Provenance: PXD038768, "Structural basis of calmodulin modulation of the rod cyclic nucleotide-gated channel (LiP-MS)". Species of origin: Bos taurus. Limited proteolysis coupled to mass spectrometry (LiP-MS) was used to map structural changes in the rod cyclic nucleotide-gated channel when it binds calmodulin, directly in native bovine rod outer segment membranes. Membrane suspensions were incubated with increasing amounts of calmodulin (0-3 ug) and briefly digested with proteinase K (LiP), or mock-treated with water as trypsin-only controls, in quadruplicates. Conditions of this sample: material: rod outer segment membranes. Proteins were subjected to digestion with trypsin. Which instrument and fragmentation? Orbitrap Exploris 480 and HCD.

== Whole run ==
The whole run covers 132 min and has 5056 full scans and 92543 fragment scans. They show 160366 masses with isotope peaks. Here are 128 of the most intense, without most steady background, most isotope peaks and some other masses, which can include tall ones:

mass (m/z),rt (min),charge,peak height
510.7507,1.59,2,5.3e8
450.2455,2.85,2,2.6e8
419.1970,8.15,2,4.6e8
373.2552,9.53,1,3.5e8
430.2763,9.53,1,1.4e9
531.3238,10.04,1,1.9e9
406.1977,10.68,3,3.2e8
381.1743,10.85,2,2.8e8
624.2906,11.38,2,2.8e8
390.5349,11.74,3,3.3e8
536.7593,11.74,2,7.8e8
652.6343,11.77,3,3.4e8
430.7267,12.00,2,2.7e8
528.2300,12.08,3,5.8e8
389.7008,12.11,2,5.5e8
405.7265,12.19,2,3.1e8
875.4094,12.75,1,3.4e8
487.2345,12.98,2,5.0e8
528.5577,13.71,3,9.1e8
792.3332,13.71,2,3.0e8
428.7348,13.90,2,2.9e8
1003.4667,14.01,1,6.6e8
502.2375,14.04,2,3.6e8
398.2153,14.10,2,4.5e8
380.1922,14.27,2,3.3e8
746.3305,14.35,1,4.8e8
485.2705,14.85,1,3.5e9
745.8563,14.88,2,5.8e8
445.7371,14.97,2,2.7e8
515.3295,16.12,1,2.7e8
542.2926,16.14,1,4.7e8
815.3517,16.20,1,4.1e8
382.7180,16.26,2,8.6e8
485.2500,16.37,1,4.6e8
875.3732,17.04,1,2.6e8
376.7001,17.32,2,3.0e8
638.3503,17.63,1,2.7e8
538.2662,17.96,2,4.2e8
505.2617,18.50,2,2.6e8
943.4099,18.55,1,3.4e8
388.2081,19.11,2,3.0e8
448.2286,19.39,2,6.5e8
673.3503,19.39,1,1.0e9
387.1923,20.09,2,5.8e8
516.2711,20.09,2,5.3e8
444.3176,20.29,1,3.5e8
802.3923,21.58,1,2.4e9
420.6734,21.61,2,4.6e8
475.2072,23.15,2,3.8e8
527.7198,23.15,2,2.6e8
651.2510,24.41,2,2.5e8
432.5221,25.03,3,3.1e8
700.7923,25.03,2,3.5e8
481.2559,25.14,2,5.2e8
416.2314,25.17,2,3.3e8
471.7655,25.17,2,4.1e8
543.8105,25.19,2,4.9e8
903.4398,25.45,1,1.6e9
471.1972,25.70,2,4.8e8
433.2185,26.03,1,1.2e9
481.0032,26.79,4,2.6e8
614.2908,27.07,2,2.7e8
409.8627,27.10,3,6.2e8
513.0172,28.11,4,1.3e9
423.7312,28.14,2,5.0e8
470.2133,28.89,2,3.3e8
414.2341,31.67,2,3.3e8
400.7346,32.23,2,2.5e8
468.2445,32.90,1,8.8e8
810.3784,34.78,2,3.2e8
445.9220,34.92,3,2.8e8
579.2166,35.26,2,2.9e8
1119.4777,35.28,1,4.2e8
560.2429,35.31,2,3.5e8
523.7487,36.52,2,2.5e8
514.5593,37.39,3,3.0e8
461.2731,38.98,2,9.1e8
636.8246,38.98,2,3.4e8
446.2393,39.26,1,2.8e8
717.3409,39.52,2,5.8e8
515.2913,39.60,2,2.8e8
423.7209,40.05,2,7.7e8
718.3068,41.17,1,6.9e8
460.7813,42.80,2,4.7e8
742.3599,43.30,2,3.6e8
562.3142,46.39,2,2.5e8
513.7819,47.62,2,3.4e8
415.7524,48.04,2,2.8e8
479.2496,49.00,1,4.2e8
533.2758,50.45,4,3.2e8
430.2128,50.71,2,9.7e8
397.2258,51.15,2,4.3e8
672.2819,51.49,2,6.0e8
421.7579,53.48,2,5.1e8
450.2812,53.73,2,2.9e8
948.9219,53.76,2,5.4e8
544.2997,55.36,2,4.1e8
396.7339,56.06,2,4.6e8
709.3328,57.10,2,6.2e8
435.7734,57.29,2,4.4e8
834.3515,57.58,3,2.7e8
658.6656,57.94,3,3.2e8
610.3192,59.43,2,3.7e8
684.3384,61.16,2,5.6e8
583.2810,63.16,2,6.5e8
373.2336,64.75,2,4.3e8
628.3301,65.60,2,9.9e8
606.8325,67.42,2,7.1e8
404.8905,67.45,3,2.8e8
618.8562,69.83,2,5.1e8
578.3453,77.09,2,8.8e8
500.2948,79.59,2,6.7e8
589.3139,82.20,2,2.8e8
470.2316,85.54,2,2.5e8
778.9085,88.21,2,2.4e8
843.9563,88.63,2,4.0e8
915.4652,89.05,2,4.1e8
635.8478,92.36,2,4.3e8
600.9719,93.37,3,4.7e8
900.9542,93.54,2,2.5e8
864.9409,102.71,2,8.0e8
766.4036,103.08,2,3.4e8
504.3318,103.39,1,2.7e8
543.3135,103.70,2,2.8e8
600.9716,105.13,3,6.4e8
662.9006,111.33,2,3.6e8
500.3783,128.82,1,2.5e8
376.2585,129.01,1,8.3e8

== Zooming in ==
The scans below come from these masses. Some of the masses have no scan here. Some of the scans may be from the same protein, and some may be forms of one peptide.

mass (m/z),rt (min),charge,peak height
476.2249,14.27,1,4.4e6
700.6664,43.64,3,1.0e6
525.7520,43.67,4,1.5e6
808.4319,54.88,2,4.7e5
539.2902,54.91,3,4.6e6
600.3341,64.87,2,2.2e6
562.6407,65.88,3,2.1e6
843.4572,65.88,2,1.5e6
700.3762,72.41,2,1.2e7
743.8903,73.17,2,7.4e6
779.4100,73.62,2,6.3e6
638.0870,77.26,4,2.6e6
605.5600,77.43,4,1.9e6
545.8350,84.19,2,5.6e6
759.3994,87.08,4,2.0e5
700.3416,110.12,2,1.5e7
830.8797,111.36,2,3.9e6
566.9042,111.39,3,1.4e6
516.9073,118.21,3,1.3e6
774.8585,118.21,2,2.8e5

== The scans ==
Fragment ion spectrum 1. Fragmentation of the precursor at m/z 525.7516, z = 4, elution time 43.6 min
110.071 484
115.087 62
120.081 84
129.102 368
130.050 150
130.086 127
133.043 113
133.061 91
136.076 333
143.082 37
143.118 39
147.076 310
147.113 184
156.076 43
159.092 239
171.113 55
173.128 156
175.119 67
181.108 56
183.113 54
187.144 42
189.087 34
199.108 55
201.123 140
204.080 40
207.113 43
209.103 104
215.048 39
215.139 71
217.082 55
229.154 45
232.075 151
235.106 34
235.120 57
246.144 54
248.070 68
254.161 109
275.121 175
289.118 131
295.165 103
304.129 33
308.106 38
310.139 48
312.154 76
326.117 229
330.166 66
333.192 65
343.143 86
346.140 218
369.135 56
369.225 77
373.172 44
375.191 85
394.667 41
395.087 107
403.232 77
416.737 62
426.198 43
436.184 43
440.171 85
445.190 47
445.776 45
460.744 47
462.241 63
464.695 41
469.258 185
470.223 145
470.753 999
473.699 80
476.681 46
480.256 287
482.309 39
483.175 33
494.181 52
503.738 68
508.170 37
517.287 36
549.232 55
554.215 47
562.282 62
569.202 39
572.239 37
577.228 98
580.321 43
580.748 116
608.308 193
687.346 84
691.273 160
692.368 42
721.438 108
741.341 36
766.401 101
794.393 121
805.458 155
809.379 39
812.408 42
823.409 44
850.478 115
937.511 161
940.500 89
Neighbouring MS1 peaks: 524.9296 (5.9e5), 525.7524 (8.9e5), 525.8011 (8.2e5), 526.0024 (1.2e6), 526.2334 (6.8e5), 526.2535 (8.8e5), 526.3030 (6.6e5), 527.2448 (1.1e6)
Peak assignments:
470.753	y7^2
110.071	immonium H
129.102	y1-H2O
480.256	int PRPE
159.092	immonium W
346.140	b6^2
147.113	y1
691.273	b6
470.223	int PTGVD
289.118	b5^2
130.086	y1-NH3
794.393	int PRPEQW
580.748	b11^2
133.043	immonium C(cam)
209.103	b2
577.228	b5
940.500	y7
440.171	b4
687.346	y5
473.699	b9^2
312.154	int VDP
333.192	y2
462.241	y7-NH3^2
369.135	b3
181.108	a2
549.232	a5
445.190	b8^2
373.172	int TGVD
436.184	b8-H2O^2
464.695	b9-H2O^2
394.667	b7^2
572.239	b11-NH3^2
483.175	int C[Carbamidomethyl]AHN
Sequence: HAC[Carbamidomethyl]AHNPTGVDPRPEQWK
Reliability: 99%
Other possibilities: nothing close
Source protein: Aspartate aminotransferase, mitochondrial (GOT2, P12344)

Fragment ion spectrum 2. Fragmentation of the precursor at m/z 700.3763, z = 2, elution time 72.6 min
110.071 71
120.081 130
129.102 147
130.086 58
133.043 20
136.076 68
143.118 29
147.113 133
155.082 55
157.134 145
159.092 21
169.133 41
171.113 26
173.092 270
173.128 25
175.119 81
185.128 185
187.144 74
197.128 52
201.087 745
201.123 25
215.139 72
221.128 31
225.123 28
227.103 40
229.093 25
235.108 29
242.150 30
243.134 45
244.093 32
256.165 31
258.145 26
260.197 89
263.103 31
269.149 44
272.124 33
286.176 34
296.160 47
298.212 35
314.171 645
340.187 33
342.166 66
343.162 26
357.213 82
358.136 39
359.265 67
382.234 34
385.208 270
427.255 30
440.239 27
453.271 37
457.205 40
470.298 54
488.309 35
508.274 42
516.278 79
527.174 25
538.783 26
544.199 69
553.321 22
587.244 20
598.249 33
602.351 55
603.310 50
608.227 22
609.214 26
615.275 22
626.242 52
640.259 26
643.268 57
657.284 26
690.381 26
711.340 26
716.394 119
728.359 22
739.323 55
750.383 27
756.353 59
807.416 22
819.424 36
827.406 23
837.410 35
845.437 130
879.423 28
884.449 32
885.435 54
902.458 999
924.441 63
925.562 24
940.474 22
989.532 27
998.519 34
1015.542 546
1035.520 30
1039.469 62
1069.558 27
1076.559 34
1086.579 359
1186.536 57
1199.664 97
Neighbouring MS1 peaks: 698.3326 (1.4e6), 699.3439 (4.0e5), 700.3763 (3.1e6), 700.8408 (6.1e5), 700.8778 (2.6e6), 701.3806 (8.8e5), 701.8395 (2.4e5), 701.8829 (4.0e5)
Peak assignments:
902.458	y8
201.087	b2
314.171	b3
1015.542	y9
1086.579	y10
173.092	a2
385.208	b4
185.128	int LA
129.102	y1-H2O
157.134	int LA-CO
147.113	y1
845.437	y7
716.394	y6
1199.664	y11
260.197	y2
357.213	a4
215.139	int EL-CO
359.265	y3
130.086	y1-NH3
602.351	y5
470.298	y4-H2O
885.435	y8-NH3
296.160	b3-H2O
243.134	int EL
508.274	y9^2
457.205	int NNEV
358.136	int ENN
488.309	y4
298.212	int LAL
286.176	a3
998.519	y9-NH3
884.449	y8-H2O
244.093	int EN
242.150	int ALG
427.255	int ELAL
143.118	int LG-CO
225.123	int EL-H2O
1069.558	y10-NH3
171.113	int LG
343.162	int NEV
229.093	int NN
Sequence: AELALGENNEVLK
Reliability: 99%
Other possibilities: nothing close
Source protein: Aspartate aminotransferase, mitochondrial (GOT2, P12344)

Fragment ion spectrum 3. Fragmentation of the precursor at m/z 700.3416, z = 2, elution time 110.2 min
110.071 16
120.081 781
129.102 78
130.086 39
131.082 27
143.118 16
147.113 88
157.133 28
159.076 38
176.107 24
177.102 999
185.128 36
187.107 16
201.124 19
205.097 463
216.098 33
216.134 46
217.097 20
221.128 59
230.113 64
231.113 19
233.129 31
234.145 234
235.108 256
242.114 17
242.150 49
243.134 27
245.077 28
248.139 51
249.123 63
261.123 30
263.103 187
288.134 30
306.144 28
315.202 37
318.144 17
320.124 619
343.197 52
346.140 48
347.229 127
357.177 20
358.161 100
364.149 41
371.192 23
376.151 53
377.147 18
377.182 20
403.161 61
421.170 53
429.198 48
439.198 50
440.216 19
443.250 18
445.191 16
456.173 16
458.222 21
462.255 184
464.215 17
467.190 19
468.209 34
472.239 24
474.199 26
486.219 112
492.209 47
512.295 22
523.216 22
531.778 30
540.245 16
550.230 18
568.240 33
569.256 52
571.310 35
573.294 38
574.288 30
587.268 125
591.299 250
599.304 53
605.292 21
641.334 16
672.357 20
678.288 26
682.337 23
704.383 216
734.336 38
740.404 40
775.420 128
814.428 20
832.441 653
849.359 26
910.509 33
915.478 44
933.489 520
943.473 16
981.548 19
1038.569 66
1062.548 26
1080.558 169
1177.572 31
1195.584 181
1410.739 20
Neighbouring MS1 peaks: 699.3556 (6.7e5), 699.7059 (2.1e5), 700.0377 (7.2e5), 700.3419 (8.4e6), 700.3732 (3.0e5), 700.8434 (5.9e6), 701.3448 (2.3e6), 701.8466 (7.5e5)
Peak assignments:
177.102	a2
120.081	immonium F
832.441	y8
320.124	b3
933.489	y9
205.097	b2
235.108	int FD-CO
591.299	y5
234.145	y2
704.383	y6
263.103	int FD
462.255	y4
1195.584	y11
1080.558	y10
775.420	y7
347.229	y3
358.161	int IED
147.113	y1
129.102	y1-H2O
230.113	int TGA
249.123	int FT
221.128	int FT-CO
421.170	int DFTG
343.197	int TGAI
439.198	a4
242.150	int GAI
429.198	int AIED
346.140	int DFT-H2O
216.134	y2-H2O
915.478	y9-H2O
364.149	int DFT
130.086	y1-NH3
159.076	int TG
185.128	int AI
568.240	b5
1177.572	y11-H2O
288.134	int FTG-H2O
531.778	y10-H2O^2
306.144	int FTG
245.077	int ED
157.133	int AI-CO
243.134	int IE
131.082	int TG-CO
678.288	b7-H2O
1062.548	y10-H2O
371.192	int GAIE
377.182	int FTGA
814.428	y8-H2O
231.113	int FT-H2O
201.124	int IS
467.190	b4
550.230	b5-H2O
445.191	int EDIS
540.245	a5
Sequence: GFDFTGAIEDISK
Reliability: 99%
Other possibilities: nothing close
Source protein: Aspartate aminotransferase, mitochondrial (GOT2, P12344)

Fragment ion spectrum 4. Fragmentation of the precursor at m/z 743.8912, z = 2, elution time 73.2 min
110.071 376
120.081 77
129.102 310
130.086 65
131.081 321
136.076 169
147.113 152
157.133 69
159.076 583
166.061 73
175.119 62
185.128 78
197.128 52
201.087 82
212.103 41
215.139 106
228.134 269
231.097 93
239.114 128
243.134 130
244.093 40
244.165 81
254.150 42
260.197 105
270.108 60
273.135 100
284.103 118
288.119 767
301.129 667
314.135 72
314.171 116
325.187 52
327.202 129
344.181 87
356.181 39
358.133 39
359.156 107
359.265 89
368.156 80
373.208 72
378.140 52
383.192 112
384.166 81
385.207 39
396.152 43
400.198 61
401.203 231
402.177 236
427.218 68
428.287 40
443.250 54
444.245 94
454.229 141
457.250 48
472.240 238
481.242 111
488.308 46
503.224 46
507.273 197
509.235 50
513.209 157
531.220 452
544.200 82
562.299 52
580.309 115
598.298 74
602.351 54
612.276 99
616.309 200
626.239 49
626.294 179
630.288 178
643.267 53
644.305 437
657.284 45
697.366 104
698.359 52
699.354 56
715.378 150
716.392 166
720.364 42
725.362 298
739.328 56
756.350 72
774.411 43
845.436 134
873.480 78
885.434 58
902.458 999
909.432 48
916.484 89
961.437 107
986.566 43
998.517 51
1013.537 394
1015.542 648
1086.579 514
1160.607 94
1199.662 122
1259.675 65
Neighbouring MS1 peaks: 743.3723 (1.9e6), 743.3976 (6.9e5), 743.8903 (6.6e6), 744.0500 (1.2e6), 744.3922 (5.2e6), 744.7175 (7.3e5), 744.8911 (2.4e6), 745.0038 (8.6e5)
Compared with scan 2, the neutral mass is about 87.03 Da heavier. The peaks in common include that scan's y4, y5, y6, y7, y8, y9, y10 and y11. Shifted by that mass: that scan's b2 to 288.119 (b3 here), b3 to 401.203 (b4 here), b4 to 472.240 (b5 here).
Peak assignments:
902.458	y8
288.119	b3
1015.542	y9
159.076	b2
1086.579	y10
131.081	a2
129.102	y1-H2O
472.240	b5
401.203	b4
716.392	y6
147.113	y1
454.229	b5-H2O
845.436	y7
1199.662	y11
314.171	int AEL
383.192	b4-H2O
260.197	y2
444.245	a5
359.265	y3
373.208	a4
130.086	y1-NH3
270.108	b3-H2O
885.434	b9
602.351	y5
998.517	y9-NH3
488.308	y4
358.133	int ENN
385.207	int AELA
Sequence: SAELALGENNEVLK
Reliability: 99%
Other possibilities: nothing close
Source protein: Aspartate aminotransferase, mitochondrial (GOT2, P12344)

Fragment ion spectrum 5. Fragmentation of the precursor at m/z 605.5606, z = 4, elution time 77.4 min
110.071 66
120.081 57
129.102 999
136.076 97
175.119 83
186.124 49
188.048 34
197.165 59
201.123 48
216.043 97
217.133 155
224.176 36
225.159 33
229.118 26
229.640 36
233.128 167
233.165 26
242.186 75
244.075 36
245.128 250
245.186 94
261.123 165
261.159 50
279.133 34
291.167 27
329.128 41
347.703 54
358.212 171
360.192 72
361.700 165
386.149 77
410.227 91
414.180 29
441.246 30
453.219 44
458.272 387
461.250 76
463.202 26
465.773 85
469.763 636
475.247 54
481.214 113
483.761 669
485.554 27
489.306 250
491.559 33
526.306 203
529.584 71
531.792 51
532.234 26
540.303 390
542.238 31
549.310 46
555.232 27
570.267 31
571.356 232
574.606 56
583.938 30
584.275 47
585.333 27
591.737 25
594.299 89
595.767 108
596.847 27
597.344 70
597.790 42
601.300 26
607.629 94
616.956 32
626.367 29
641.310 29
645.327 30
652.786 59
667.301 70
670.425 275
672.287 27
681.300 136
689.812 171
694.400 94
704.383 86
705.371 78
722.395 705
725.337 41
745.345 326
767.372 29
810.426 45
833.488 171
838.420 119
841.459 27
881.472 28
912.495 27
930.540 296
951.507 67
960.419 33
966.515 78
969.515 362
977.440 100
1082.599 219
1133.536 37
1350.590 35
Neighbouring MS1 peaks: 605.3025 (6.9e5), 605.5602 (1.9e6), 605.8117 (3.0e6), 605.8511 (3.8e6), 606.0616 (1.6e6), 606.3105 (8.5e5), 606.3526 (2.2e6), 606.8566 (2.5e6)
Peak assignments:
458.272	y4
745.345	b14^2
930.540	y8
670.425	y6
571.356	y5
833.488	y7
681.300	b13^2
595.767	b11^2
136.076	immonium Y
465.773	y8^2
175.119	y1
360.192	int PYV
529.584	b15^3
652.786	b12^2
584.275	b16^3 iso1
229.640	y4^2
244.075	b2-H2O
616.956	b17^3
570.267	b6-H2O
441.246	y4-NH3
583.938	b16^3
641.310	b7-H2O
414.180	b4-H2O
672.287	b13-H2O^2
601.300	parent-NH3^4
Sequence: M[Oxidation]NLGVGAYRD[Dehydrated]DNGKPYVLPSVR
Reliability: 15%
Other possibilities: M[Oxidation]NLGVGAYRDD[Dehydrated]NGKPYVLPSVR (15%)
The fragments leave the site open.
Source protein: Aspartate aminotransferase, mitochondrial (GOT2, P12344), if the peptide is right

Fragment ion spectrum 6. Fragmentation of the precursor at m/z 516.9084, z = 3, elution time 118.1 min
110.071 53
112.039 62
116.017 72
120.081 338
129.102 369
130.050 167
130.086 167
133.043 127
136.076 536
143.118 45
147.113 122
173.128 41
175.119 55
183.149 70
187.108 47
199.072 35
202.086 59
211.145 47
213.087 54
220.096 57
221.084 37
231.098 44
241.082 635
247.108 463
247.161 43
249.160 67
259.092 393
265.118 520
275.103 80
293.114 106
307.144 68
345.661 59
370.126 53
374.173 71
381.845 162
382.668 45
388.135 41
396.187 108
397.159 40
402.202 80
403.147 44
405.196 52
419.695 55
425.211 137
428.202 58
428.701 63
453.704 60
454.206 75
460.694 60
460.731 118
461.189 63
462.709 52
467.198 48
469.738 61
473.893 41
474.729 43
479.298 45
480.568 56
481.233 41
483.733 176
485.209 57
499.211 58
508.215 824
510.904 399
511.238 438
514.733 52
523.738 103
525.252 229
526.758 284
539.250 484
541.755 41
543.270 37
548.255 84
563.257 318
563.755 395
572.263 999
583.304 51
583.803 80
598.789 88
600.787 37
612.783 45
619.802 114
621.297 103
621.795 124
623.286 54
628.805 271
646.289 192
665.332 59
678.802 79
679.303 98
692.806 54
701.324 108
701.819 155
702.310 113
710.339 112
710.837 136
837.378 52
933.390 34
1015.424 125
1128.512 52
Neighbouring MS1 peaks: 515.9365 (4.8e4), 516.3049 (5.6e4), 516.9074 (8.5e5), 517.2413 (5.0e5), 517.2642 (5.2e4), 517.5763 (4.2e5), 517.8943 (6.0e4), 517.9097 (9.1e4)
Peak assignments:
572.263	y10^2
136.076	immonium Y
265.118	a2
511.238	parent-NH3^3
510.904	parent-H2O^3
563.755	y10-NH3^2
129.102	y1-H2O
120.081	immonium F
563.257	y10-H2O^2
628.805	y11^2
130.086	y1-NH3
381.845	y10^3
701.819	y12-NH3^2
710.837	y12^2 iso1
133.043	immonium C(cam)
147.113	y1
619.802	y11-H2O^2
710.339	y12^2
293.114	b2
523.738	y9^2
275.103	b2-H2O
307.144	y2
514.733	y9-H2O^2
467.198	y8^2
473.893	y12^3
933.390	y8
Sequence: EYLPIAGLAEFC[Carbamidomethyl]K plus a calcium ion in place of two protons (+37.947 Da), site not determined
Reliability: 90%
Other possibilities: nothing close
Source protein: Aspartate aminotransferase, mitochondrial (GOT2, P12344)

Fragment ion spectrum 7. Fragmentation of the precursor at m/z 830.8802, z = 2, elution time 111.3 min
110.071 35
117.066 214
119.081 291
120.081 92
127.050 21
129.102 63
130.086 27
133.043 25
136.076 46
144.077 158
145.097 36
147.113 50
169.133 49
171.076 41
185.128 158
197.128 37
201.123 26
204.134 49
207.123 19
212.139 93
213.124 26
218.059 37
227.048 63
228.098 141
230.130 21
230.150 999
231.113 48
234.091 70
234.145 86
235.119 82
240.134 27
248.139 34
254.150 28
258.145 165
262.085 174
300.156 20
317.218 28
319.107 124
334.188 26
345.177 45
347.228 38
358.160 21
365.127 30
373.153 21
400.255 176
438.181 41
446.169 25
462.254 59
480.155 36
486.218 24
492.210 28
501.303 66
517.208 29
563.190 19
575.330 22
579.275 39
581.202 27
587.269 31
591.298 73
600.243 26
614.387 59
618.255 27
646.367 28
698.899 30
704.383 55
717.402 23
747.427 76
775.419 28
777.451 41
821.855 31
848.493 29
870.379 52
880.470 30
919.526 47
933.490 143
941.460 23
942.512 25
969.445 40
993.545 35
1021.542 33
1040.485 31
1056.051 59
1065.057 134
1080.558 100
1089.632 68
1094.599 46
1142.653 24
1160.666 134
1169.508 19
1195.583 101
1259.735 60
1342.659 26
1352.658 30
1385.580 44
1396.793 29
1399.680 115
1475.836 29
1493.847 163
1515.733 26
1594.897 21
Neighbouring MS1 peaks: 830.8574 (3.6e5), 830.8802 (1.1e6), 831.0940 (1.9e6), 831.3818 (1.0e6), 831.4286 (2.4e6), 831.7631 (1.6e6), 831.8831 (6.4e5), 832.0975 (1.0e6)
Relative to scan 3, this peptide measures about 261.08 Da heavier. Shared peaks include scan 3's y3, y4, y5, y6, y7, y9, y10 and y11. Shifted by that mass: scan 3's b3 to 581.202 (b5 here).
Peak assignments:
262.085	b2
933.490	y9
319.107	b3
1399.680	y13
1195.583	y11
1080.558	y10
120.081	immonium F
234.145	y2
591.298	y5
234.091	a2
129.102	y1-H2O
462.254	y4
704.383	y6
147.113	y1
347.228	y3
480.155	int C[Carbamidomethyl]GFD
365.127	int C[Carbamidomethyl]GF
775.419	y7
130.086	y1-NH3
581.202	b5
1342.659	y12
133.043	immonium C(cam)
358.160	int IED
563.190	b5-H2O
Sequence: TC[Carbamidomethyl]GFDFTGAIEDISK
Reliability: 99%
Other possibilities: nothing close
Source protein: Aspartate aminotransferase, mitochondrial (GOT2, P12344)

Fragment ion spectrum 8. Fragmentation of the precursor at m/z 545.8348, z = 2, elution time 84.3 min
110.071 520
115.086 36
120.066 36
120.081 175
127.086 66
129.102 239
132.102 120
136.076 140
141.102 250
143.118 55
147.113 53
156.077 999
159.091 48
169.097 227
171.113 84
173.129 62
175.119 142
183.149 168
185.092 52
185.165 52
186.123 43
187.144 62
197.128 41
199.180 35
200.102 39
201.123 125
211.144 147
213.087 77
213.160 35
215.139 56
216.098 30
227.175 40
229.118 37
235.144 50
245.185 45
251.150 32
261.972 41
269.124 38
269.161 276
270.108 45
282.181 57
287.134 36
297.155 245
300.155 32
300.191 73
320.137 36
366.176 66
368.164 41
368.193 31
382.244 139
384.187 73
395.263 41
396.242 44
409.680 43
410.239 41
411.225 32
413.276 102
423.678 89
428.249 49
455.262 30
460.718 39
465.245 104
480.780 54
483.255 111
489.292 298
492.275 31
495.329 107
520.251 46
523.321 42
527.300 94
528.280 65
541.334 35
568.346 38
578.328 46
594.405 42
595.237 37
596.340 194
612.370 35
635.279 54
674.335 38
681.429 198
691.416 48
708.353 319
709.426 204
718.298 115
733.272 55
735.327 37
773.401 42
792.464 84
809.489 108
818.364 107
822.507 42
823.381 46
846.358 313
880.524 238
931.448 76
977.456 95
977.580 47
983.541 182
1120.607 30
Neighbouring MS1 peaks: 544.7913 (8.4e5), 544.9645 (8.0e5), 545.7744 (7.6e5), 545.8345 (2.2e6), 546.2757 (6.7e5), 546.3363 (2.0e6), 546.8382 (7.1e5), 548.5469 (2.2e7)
Peak assignments:
156.077	y1
110.071	immonium H
489.292	y9^2
269.161	y2
141.102	int PA-CO
297.155	int PAQ
880.524	y8
169.097	int PA
709.426	b7
681.429	y6
596.340	b6
183.149	a2
211.144	b2
382.244	y3
483.255	int PAQSV
809.489	y7
495.329	y4
413.276	int SVIL
792.464	y7-NH3
384.187	int PAQS
300.191	int SVI
282.181	b3
480.780	y9-NH3^2
185.165	int VI-CO
428.249	int QSVI
691.416	b7-H2O
977.580	y9
578.328	b6-H2O
396.242	y7-H2O^2
822.507	b8
410.239	b4
227.175	int IL
200.102	int AQ
269.124	int AQS-H2O
568.346	a6
287.134	int AQS
199.180	int IL-CO
213.160	int VI
251.150	y2-H2O
216.098	int QS
Sequence: IPAQSVILLH
Reliability: 99%
Other possibilities: nothing close
Source protein: Aspartate aminotransferase, mitochondrial (GOT2, P12344)

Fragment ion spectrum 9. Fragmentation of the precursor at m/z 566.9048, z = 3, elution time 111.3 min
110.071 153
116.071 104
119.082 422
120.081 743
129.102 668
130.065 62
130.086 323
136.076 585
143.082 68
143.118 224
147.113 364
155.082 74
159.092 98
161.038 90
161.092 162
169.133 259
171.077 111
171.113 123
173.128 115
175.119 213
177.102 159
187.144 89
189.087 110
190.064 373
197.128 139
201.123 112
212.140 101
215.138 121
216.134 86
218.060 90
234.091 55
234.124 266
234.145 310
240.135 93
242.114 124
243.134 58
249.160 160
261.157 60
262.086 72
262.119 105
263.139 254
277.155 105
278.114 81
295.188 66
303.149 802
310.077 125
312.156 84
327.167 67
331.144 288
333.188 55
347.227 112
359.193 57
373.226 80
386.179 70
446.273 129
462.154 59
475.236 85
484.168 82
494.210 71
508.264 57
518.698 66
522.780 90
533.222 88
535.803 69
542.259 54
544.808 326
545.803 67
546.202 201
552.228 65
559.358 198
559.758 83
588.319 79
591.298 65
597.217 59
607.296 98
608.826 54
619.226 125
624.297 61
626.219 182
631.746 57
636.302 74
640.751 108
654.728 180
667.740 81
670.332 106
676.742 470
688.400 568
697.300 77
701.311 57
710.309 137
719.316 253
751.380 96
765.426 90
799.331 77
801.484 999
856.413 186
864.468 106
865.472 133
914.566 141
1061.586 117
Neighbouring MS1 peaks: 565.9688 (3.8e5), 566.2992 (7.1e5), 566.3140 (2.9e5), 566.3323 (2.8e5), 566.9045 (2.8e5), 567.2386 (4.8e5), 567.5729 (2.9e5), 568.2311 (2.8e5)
Peak assignments:
120.081	immonium F
129.102	y1-H2O
147.113	y1
130.086	y1-NH3
234.145	y2
719.316	y13^2
710.309	y13-H2O^2
347.227	y3
533.222	y14^3
216.134	y2-H2O
799.331	y14^2
262.086	b2
591.298	y5
234.091	a2
Sequence: TC[Carbamidomethyl]GFDFTGAIEDISK plus a calcium ion in place of two protons (+37.947 Da), site not determined
Reliability: 40%
Other possibilities: nothing close
Source protein: Aspartate aminotransferase, mitochondrial (GOT2, P12344), if the peptide is right

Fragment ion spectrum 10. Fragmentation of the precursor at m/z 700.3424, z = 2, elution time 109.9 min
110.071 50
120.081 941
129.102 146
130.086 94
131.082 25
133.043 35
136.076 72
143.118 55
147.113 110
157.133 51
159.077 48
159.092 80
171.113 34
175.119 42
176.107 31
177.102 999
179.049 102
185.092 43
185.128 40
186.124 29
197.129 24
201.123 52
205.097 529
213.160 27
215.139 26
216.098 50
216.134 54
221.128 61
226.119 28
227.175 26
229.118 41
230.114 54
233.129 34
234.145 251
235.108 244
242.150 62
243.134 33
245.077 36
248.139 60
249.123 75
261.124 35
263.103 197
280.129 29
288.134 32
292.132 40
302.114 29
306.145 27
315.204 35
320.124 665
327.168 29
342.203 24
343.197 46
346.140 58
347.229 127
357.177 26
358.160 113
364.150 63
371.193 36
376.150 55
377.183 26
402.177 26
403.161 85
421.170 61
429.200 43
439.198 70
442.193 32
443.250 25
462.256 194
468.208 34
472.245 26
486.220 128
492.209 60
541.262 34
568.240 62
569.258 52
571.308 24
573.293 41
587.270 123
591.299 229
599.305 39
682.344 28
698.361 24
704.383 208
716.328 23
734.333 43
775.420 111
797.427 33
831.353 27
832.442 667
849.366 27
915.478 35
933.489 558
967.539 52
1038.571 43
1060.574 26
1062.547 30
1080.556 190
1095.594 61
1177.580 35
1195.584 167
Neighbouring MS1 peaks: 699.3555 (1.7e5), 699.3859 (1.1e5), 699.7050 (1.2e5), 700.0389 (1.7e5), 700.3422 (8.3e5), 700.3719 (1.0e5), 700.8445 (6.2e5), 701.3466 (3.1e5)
The same precursor as scan 3 and at about the same time. Shared peaks include scan 3's y4, y5, y6, y7, y8, y9, y10 and y11.
Peak assignments:
177.102	a2
120.081	immonium F
832.442	y8
320.124	b3
933.489	y9
205.097	b2
234.145	y2
235.108	int FD-CO
591.299	y5
704.383	y6
263.103	int FD
462.256	y4
1080.556	y10
1195.584	y11
129.102	y1-H2O
347.229	y3
358.160	int IED
775.420	y7
147.113	y1
130.086	y1-NH3
249.123	int FT
364.150	int DFT
568.240	b5
242.150	int GAI
221.128	int FT-CO
421.170	int DFTG
346.140	int DFT-H2O
230.114	int TGA
216.134	y2-H2O
201.123	int IS
157.133	int AI-CO
159.077	int TG
343.197	int TGAI
429.200	int AIED
573.293	y5-H2O
229.118	int DI
185.128	int AI
292.132	a3
371.193	int GAIE
245.077	int ED
915.478	y9-H2O
1177.580	y11-H2O
243.134	int IE
288.134	int FTG-H2O
1062.547	y10-H2O
302.114	b3-H2O
306.145	int FTG
215.139	int IE-CO
377.183	int FTGA
131.082	int TG-CO
Sequence: GFDFTGAIEDISK
Reliability: 99%
Other possibilities: nothing close
Source protein: Aspartate aminotransferase, mitochondrial (GOT2, P12344)

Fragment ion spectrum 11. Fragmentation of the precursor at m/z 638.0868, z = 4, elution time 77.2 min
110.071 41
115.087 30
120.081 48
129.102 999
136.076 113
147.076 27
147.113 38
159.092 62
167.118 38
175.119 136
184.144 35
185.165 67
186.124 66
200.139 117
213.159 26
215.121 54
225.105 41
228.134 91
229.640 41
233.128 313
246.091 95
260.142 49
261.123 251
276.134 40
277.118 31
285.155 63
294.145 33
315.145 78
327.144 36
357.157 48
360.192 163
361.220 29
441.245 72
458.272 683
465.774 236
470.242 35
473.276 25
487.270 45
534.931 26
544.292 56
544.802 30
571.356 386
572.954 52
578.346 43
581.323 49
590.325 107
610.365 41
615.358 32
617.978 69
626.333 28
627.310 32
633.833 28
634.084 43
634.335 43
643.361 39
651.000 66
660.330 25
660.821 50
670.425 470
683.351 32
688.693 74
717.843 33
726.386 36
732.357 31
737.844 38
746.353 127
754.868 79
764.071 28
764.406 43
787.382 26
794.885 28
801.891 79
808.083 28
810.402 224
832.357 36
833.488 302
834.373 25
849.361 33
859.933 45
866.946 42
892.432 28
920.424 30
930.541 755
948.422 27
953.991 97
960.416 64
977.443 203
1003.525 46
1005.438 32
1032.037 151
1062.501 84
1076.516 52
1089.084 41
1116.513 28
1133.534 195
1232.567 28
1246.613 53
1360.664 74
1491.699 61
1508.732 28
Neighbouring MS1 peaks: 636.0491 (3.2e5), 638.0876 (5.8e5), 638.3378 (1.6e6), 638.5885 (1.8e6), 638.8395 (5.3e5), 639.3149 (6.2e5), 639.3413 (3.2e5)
Peak assignments:
930.541	y8
458.272	y4
670.425	y6
571.356	y5
233.128	int PY-CO
833.488	y7
261.123	int PY
465.774	y8^2
810.402	b15^2
360.192	int PYV
1032.037	y19^2
175.119	y1
746.353	b14^2
200.139	int NL-CO
136.076	immonium Y
953.991	y17^2
246.091	int MN
228.134	int NL
801.891	b15-NH3^2
441.245	y4-NH3
185.165	int VL-CO
186.124	int GK
285.155	int NLG
1491.699	b14
544.292	b5
572.954	b16^3
660.821	b12^2
260.142	b2
357.157	b3-NH3
1003.525	y18^2
487.270	b4
634.084	parent-NH3^4 iso1
764.406	y21^3 iso1
634.335	parent-NH3^4 iso2
229.640	y4^2
643.361	b6
737.844	b14-NH3^2
470.242	b4-NH3
717.843	b13^2
615.358	y11^2
683.351	b7-NH3
627.310	b17^3
361.220	y3
626.333	b6-NH3
633.833	parent-NH3^4
764.071	y21^3
213.159	int VL
660.330	b18^3
473.276	int PYVL
Sequence: KMNLGVGAYRDDNGKPYVLPSVR
Reliability: 99%
Other possibilities: nothing close
Source protein: Aspartate aminotransferase, mitochondrial (GOT2, P12344)

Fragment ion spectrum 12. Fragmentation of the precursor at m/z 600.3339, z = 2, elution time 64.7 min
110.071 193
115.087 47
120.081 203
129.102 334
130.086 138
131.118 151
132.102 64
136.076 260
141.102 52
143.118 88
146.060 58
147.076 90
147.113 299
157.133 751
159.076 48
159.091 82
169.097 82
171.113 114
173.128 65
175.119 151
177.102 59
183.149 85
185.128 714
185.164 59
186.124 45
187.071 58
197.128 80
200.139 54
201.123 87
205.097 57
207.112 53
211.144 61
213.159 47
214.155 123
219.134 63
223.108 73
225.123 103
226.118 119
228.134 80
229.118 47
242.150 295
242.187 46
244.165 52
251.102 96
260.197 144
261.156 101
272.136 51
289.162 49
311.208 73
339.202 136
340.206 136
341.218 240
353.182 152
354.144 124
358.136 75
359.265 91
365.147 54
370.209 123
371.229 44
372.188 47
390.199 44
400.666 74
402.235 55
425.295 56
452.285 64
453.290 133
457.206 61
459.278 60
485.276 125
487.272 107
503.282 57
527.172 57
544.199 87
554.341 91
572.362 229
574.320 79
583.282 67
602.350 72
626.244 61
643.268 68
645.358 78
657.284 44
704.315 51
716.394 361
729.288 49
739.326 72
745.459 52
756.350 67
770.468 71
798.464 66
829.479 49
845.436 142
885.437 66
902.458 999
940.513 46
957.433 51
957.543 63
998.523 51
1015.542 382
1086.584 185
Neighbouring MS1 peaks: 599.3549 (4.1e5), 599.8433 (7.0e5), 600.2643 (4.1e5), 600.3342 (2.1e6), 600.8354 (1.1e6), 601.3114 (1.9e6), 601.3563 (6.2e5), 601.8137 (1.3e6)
Compared with scan 2, this peptide measures about 200.08 Da lighter. Recurring here: scan 2's y2, y3, y5, y6, y7, y8, y9 and y10. Moved by the same mass: scan 2's b4 to 185.128 (b2 here).
Peak assignments:
902.458	y8
157.133	a2
185.128	b2
1015.542	y9
716.394	y6
129.102	y1-H2O
147.113	y1
242.150	int ALG
1086.584	y10
260.197	y2
845.436	y7
130.086	y1-NH3
359.265	y3
358.136	int ENN
602.350	y5
885.437	y8-NH3
457.206	int NNEV
998.523	y9-NH3
242.187	y2-H2O
Sequence: LALGENNEVLK
Reliability: 99%
Other possibilities: nothing close
Source protein: Aspartate aminotransferase, mitochondrial (GOT2, P12344)

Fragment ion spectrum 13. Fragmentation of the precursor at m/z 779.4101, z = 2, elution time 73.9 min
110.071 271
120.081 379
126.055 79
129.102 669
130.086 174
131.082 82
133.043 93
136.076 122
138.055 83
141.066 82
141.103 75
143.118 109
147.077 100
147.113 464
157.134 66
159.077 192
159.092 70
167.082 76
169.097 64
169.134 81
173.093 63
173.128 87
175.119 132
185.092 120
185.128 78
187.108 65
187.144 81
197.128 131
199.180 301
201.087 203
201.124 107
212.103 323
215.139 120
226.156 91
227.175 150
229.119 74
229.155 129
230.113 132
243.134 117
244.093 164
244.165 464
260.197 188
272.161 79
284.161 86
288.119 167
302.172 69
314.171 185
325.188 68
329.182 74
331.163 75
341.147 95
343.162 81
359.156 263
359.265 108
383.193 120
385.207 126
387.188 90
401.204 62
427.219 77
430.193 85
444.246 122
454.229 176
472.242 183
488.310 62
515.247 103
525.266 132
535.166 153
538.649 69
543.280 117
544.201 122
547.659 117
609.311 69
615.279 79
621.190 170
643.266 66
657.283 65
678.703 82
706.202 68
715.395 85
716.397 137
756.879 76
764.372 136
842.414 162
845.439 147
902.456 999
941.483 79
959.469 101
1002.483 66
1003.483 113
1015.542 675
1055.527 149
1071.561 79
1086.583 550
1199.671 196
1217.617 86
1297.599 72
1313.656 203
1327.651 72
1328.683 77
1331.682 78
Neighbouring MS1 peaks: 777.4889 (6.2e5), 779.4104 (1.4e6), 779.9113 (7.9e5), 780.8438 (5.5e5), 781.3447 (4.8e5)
Compared with scan 4, this peptide measures about 71.04 Da heavier. Recurring here: that scan's y3, y4, y6, y7, y8, y9, y10 and y11. Moved by the same mass: scan 4's b2 to 230.113 (b3 here), b3 to 359.156 (b4 here), b4 to 472.242 (b5 here), b5 to 543.280 (b6 here).
Peak assignments:
902.456	y8
1015.542	y9
129.102	y1-H2O
1086.583	y10
147.113	y1
212.103	b3-H2O
359.156	b4
1199.671	y11
159.077	b2
260.197	y2
314.171	int AEL
472.242	b5
454.229	b5-H2O
130.086	y1-NH3
288.119	int SAE
842.414	b9
845.439	y7
716.397	y6
525.266	b6-H2O
230.113	b3
385.207	int AELA
444.246	a5
543.280	b6
359.265	y3
341.147	b4-H2O
141.066	b2-H2O
131.082	a2
343.162	int NEV
1328.683	y12
331.163	a4
401.204	int SAEL
488.310	y4
Sequence: ASAELALGENNEVLK
Reliability: 99%
Other possibilities: nothing close
Source protein: Aspartate aminotransferase, mitochondrial (GOT2, P12344)

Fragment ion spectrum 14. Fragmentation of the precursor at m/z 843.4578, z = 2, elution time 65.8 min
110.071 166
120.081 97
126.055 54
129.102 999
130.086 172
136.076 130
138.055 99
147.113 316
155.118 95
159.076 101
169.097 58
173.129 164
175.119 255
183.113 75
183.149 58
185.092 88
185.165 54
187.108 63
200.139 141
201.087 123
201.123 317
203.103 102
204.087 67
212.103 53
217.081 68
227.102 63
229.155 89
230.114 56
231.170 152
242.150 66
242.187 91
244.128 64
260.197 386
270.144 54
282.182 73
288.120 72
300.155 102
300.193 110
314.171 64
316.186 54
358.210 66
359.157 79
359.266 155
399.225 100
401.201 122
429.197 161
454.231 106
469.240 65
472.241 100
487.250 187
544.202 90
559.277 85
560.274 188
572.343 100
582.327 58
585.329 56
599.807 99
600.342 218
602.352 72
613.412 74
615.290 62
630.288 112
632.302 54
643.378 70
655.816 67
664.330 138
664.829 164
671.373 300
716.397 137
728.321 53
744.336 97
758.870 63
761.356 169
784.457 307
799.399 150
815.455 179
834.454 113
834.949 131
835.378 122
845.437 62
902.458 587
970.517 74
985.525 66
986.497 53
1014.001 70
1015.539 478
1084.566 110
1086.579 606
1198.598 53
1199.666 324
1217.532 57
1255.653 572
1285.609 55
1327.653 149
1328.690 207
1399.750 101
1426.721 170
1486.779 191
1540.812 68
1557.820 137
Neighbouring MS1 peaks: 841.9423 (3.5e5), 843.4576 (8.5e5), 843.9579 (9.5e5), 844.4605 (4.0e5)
Against scan 13, the neutral mass is about 128.10 Da heavier. The peaks in common include that scan's y3, y6, y7, y8, y9, y10, y11 and y12. Shifted by that mass: that scan's b3 to 358.210 (b4 here), b4 to 487.250 (b5 here), b5 to 600.342 (b6 here), b6 to 671.373 (b7 here), b9 to 970.517 (b10 here).
Peak assignments:
129.102	y1-H2O
1086.579	y10
902.458	y8
1015.539	y9
260.197	y2
1199.666	y11
147.113	y1
784.457	b8
671.373	b7
600.342	b6
1328.690	y12
1486.779	y14
487.250	b5
130.086	y1-NH3
1426.721	b14
664.829	b13^2 iso1
359.266	y3
1327.653	b13
200.139	b2
664.330	b13^2
1557.820	y15
716.397	y6
834.949	parent-NH3^2
201.087	int AE
401.201	int SAEL
834.454	parent-H2O^2
1084.566	b11
300.155	int LGE
1399.750	y13
159.076	int AS
572.343	a6
599.807	b12^2
242.187	y2-H2O
359.157	int ASAE
183.113	b2-NH3
970.517	b10
288.120	int SAE
602.352	y5
643.378	a7
655.816	b13-NH3^2
242.150	int ALG
358.210	b4
469.240	b5-H2O
314.171	int AEL
845.437	y7
582.327	b6-H2O
230.114	int ASA
585.329	y5-NH3
270.144	b3-NH3
212.103	int ASA-H2O
1198.598	b12
Sequence: KASAELALGENNEVLK
Reliability: 99%
Other possibilities: nothing close
Source protein: Aspartate aminotransferase, mitochondrial (GOT2, P12344)

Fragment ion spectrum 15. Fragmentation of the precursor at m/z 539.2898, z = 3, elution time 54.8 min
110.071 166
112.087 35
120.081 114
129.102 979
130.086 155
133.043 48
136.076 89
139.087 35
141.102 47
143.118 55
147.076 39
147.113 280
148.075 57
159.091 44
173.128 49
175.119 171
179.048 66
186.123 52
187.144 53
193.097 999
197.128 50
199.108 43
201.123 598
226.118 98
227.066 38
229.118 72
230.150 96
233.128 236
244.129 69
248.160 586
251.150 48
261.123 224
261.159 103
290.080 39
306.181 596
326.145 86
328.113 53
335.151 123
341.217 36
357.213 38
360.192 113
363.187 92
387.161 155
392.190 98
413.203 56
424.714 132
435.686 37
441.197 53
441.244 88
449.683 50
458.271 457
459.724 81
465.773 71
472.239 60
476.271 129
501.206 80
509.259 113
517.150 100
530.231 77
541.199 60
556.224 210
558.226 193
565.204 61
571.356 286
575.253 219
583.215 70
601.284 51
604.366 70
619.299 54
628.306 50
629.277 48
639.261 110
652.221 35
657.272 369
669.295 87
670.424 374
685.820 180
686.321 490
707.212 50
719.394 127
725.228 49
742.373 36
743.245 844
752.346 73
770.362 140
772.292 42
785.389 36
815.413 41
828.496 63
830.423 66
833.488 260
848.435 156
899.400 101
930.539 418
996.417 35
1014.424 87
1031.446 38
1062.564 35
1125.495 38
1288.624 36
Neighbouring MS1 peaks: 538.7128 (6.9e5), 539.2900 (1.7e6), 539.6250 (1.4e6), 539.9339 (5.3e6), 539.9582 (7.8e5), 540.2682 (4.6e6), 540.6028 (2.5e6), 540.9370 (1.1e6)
Relative to scan 11, the neutral mass is about 933.47 Da lighter. Recurring here: scan 11's y1, y4, y5, y6, y7, y8 and y8^2. Moved by the same mass: that scan's b14 to 558.226 (b5 here).
Peak assignments:
686.321	b6
458.271	y4
930.539	y8
670.424	y6
571.356	y5
833.488	y7
558.226	b5
175.119	y1
387.161	b3
335.151	b6-NH3^2
360.192	int PYV
392.190	b7^2
136.076	immonium Y
441.244	y4-NH3
669.295	b6-NH3
501.206	b4
530.231	a5
465.773	y8^2
541.199	b5-NH3
112.087	immonium R-NH3
Sequence: RDDNGKPYVLPSVR
Reliability: 99%
Other possibilities: nothing close
Source protein: Aspartate aminotransferase, mitochondrial (GOT2, P12344)

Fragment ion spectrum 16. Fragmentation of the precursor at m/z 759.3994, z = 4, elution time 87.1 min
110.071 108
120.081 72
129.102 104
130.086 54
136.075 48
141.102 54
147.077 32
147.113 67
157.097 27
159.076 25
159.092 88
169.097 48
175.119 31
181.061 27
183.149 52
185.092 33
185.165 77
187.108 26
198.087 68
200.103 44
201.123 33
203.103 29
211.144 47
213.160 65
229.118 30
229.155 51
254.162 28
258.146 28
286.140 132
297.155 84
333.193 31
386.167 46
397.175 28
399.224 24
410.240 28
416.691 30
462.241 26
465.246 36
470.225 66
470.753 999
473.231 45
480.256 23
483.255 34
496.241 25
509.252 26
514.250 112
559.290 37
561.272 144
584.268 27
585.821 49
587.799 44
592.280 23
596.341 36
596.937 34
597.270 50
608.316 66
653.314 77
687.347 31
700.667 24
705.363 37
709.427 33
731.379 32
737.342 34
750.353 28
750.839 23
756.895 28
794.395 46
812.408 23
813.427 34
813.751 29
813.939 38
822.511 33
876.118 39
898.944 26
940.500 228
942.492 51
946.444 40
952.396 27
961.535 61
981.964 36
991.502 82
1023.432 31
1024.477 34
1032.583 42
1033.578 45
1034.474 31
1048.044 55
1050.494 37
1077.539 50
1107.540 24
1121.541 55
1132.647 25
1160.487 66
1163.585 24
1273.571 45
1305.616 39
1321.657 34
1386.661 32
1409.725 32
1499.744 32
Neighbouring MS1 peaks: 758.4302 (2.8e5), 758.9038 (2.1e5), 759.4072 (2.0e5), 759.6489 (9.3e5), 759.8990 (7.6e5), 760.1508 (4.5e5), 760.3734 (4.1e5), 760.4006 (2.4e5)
Compared with scan 1, this peptide measures about 934.59 Da heavier. Shared peaks include that scan's y1, y2, y5, y7 and y7^2. Shifted by that mass, divided by the ion's charge: that scan's b6^2 to 813.427 (b15^2 here), b11^2 to 1048.044 (b20^2 here).
Peak assignments:
470.753	y7^2
940.500	y7
110.071	immonium H
129.102	y1-H2O
159.092	immonium W
297.155	int PAQ
185.165	int VI-CO
147.113	y1
470.225	int PTGVD
608.316	int PRPEQ
213.160	int VI
1048.044	b20^2
141.102	int PA-CO
130.086	y1-NH3
183.149	a2
169.097	int PA
211.144	b2
794.395	int PRPEQW
200.103	int AQ
946.444	y16^2
1050.494	y18^2
705.363	y12^2
596.341	b6
981.964	y17^2
813.427	b15^2
483.255	int PAQSV
709.427	b7
822.511	b8
731.379	b21^3
1409.725	y12
333.193	y2
687.347	y5
813.751	y21^3
410.240	b4
254.162	int PR
258.146	int TGV
157.097	int GV
462.241	y7-NH3^2
187.108	int SV
159.076	int TG
700.667	y18^3
1163.585	y20^2
480.256	int PRPE
Sequence: IPAQSVILLHAC[Carbamidomethyl]AHNPTGVDPRPEQWK
Reliability: 99%
Other possibilities: nothing close
Source protein: Aspartate aminotransferase, mitochondrial (GOT2, P12344)

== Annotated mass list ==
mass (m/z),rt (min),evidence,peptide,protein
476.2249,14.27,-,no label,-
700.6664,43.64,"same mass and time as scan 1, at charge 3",HAC[Carbamidomethyl]AHNPTGVDPRPEQWK,GOT2
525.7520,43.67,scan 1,HAC[Carbamidomethyl]AHNPTGVDPRPEQWK,GOT2
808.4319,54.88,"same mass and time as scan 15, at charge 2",RDDNGKPYVLPSVR,GOT2
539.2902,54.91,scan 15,RDDNGKPYVLPSVR,GOT2
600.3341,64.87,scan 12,LALGENNEVLK,GOT2
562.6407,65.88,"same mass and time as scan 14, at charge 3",KASAELALGENNEVLK,GOT2
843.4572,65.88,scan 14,KASAELALGENNEVLK,GOT2
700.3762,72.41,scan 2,AELALGENNEVLK,GOT2
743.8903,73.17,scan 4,SAELALGENNEVLK,GOT2
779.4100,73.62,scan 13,ASAELALGENNEVLK,GOT2
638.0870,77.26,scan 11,KMNLGVGAYRDDNGKPYVLPSVR,GOT2
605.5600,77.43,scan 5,M[Oxidation]NLGVGAYRD[Dehydrated]DNGKPYVLPSVR (only a guess),"GOT2, if the peptide is right"
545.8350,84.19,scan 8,IPAQSVILLH,GOT2
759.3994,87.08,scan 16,IPAQSVILLHAC[Carbamidomethyl]AHNPTGVDPRPEQWK,GOT2
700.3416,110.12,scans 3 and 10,GFDFTGAIEDISK,GOT2
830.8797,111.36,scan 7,TC[Carbamidomethyl]GFDFTGAIEDISK,GOT2
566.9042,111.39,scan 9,"TC[Carbamidomethyl]GFDFTGAIEDISK, carrying a calcium ion in place of two protons (+37.947 Da) at an undetermined site (only a guess)","GOT2, if the peptide is right"
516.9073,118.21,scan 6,EYLPIAGLAEFC[Carbamidomethyl]K + a calcium ion in place of two protons (+37.947 Da) (site open),GOT2
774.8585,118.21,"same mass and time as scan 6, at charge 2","EYLPIAGLAEFC[Carbamidomethyl]K and a calcium ion in place of two protons (+37.947 Da), position not fixed by the fragments",GOT2

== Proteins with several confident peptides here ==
- Scans 1, 2, 3, 4, 6, 7, 8, 10, 11, 12, 13, 14, 15 and 16: 13 peptides of Aspartate aminotransferase, mitochondrial (GOT2, P12344). These scans cover residues 59-81, 95-122 and 186-227 of its 430 residues. Scans 5 and 9 may belong here too.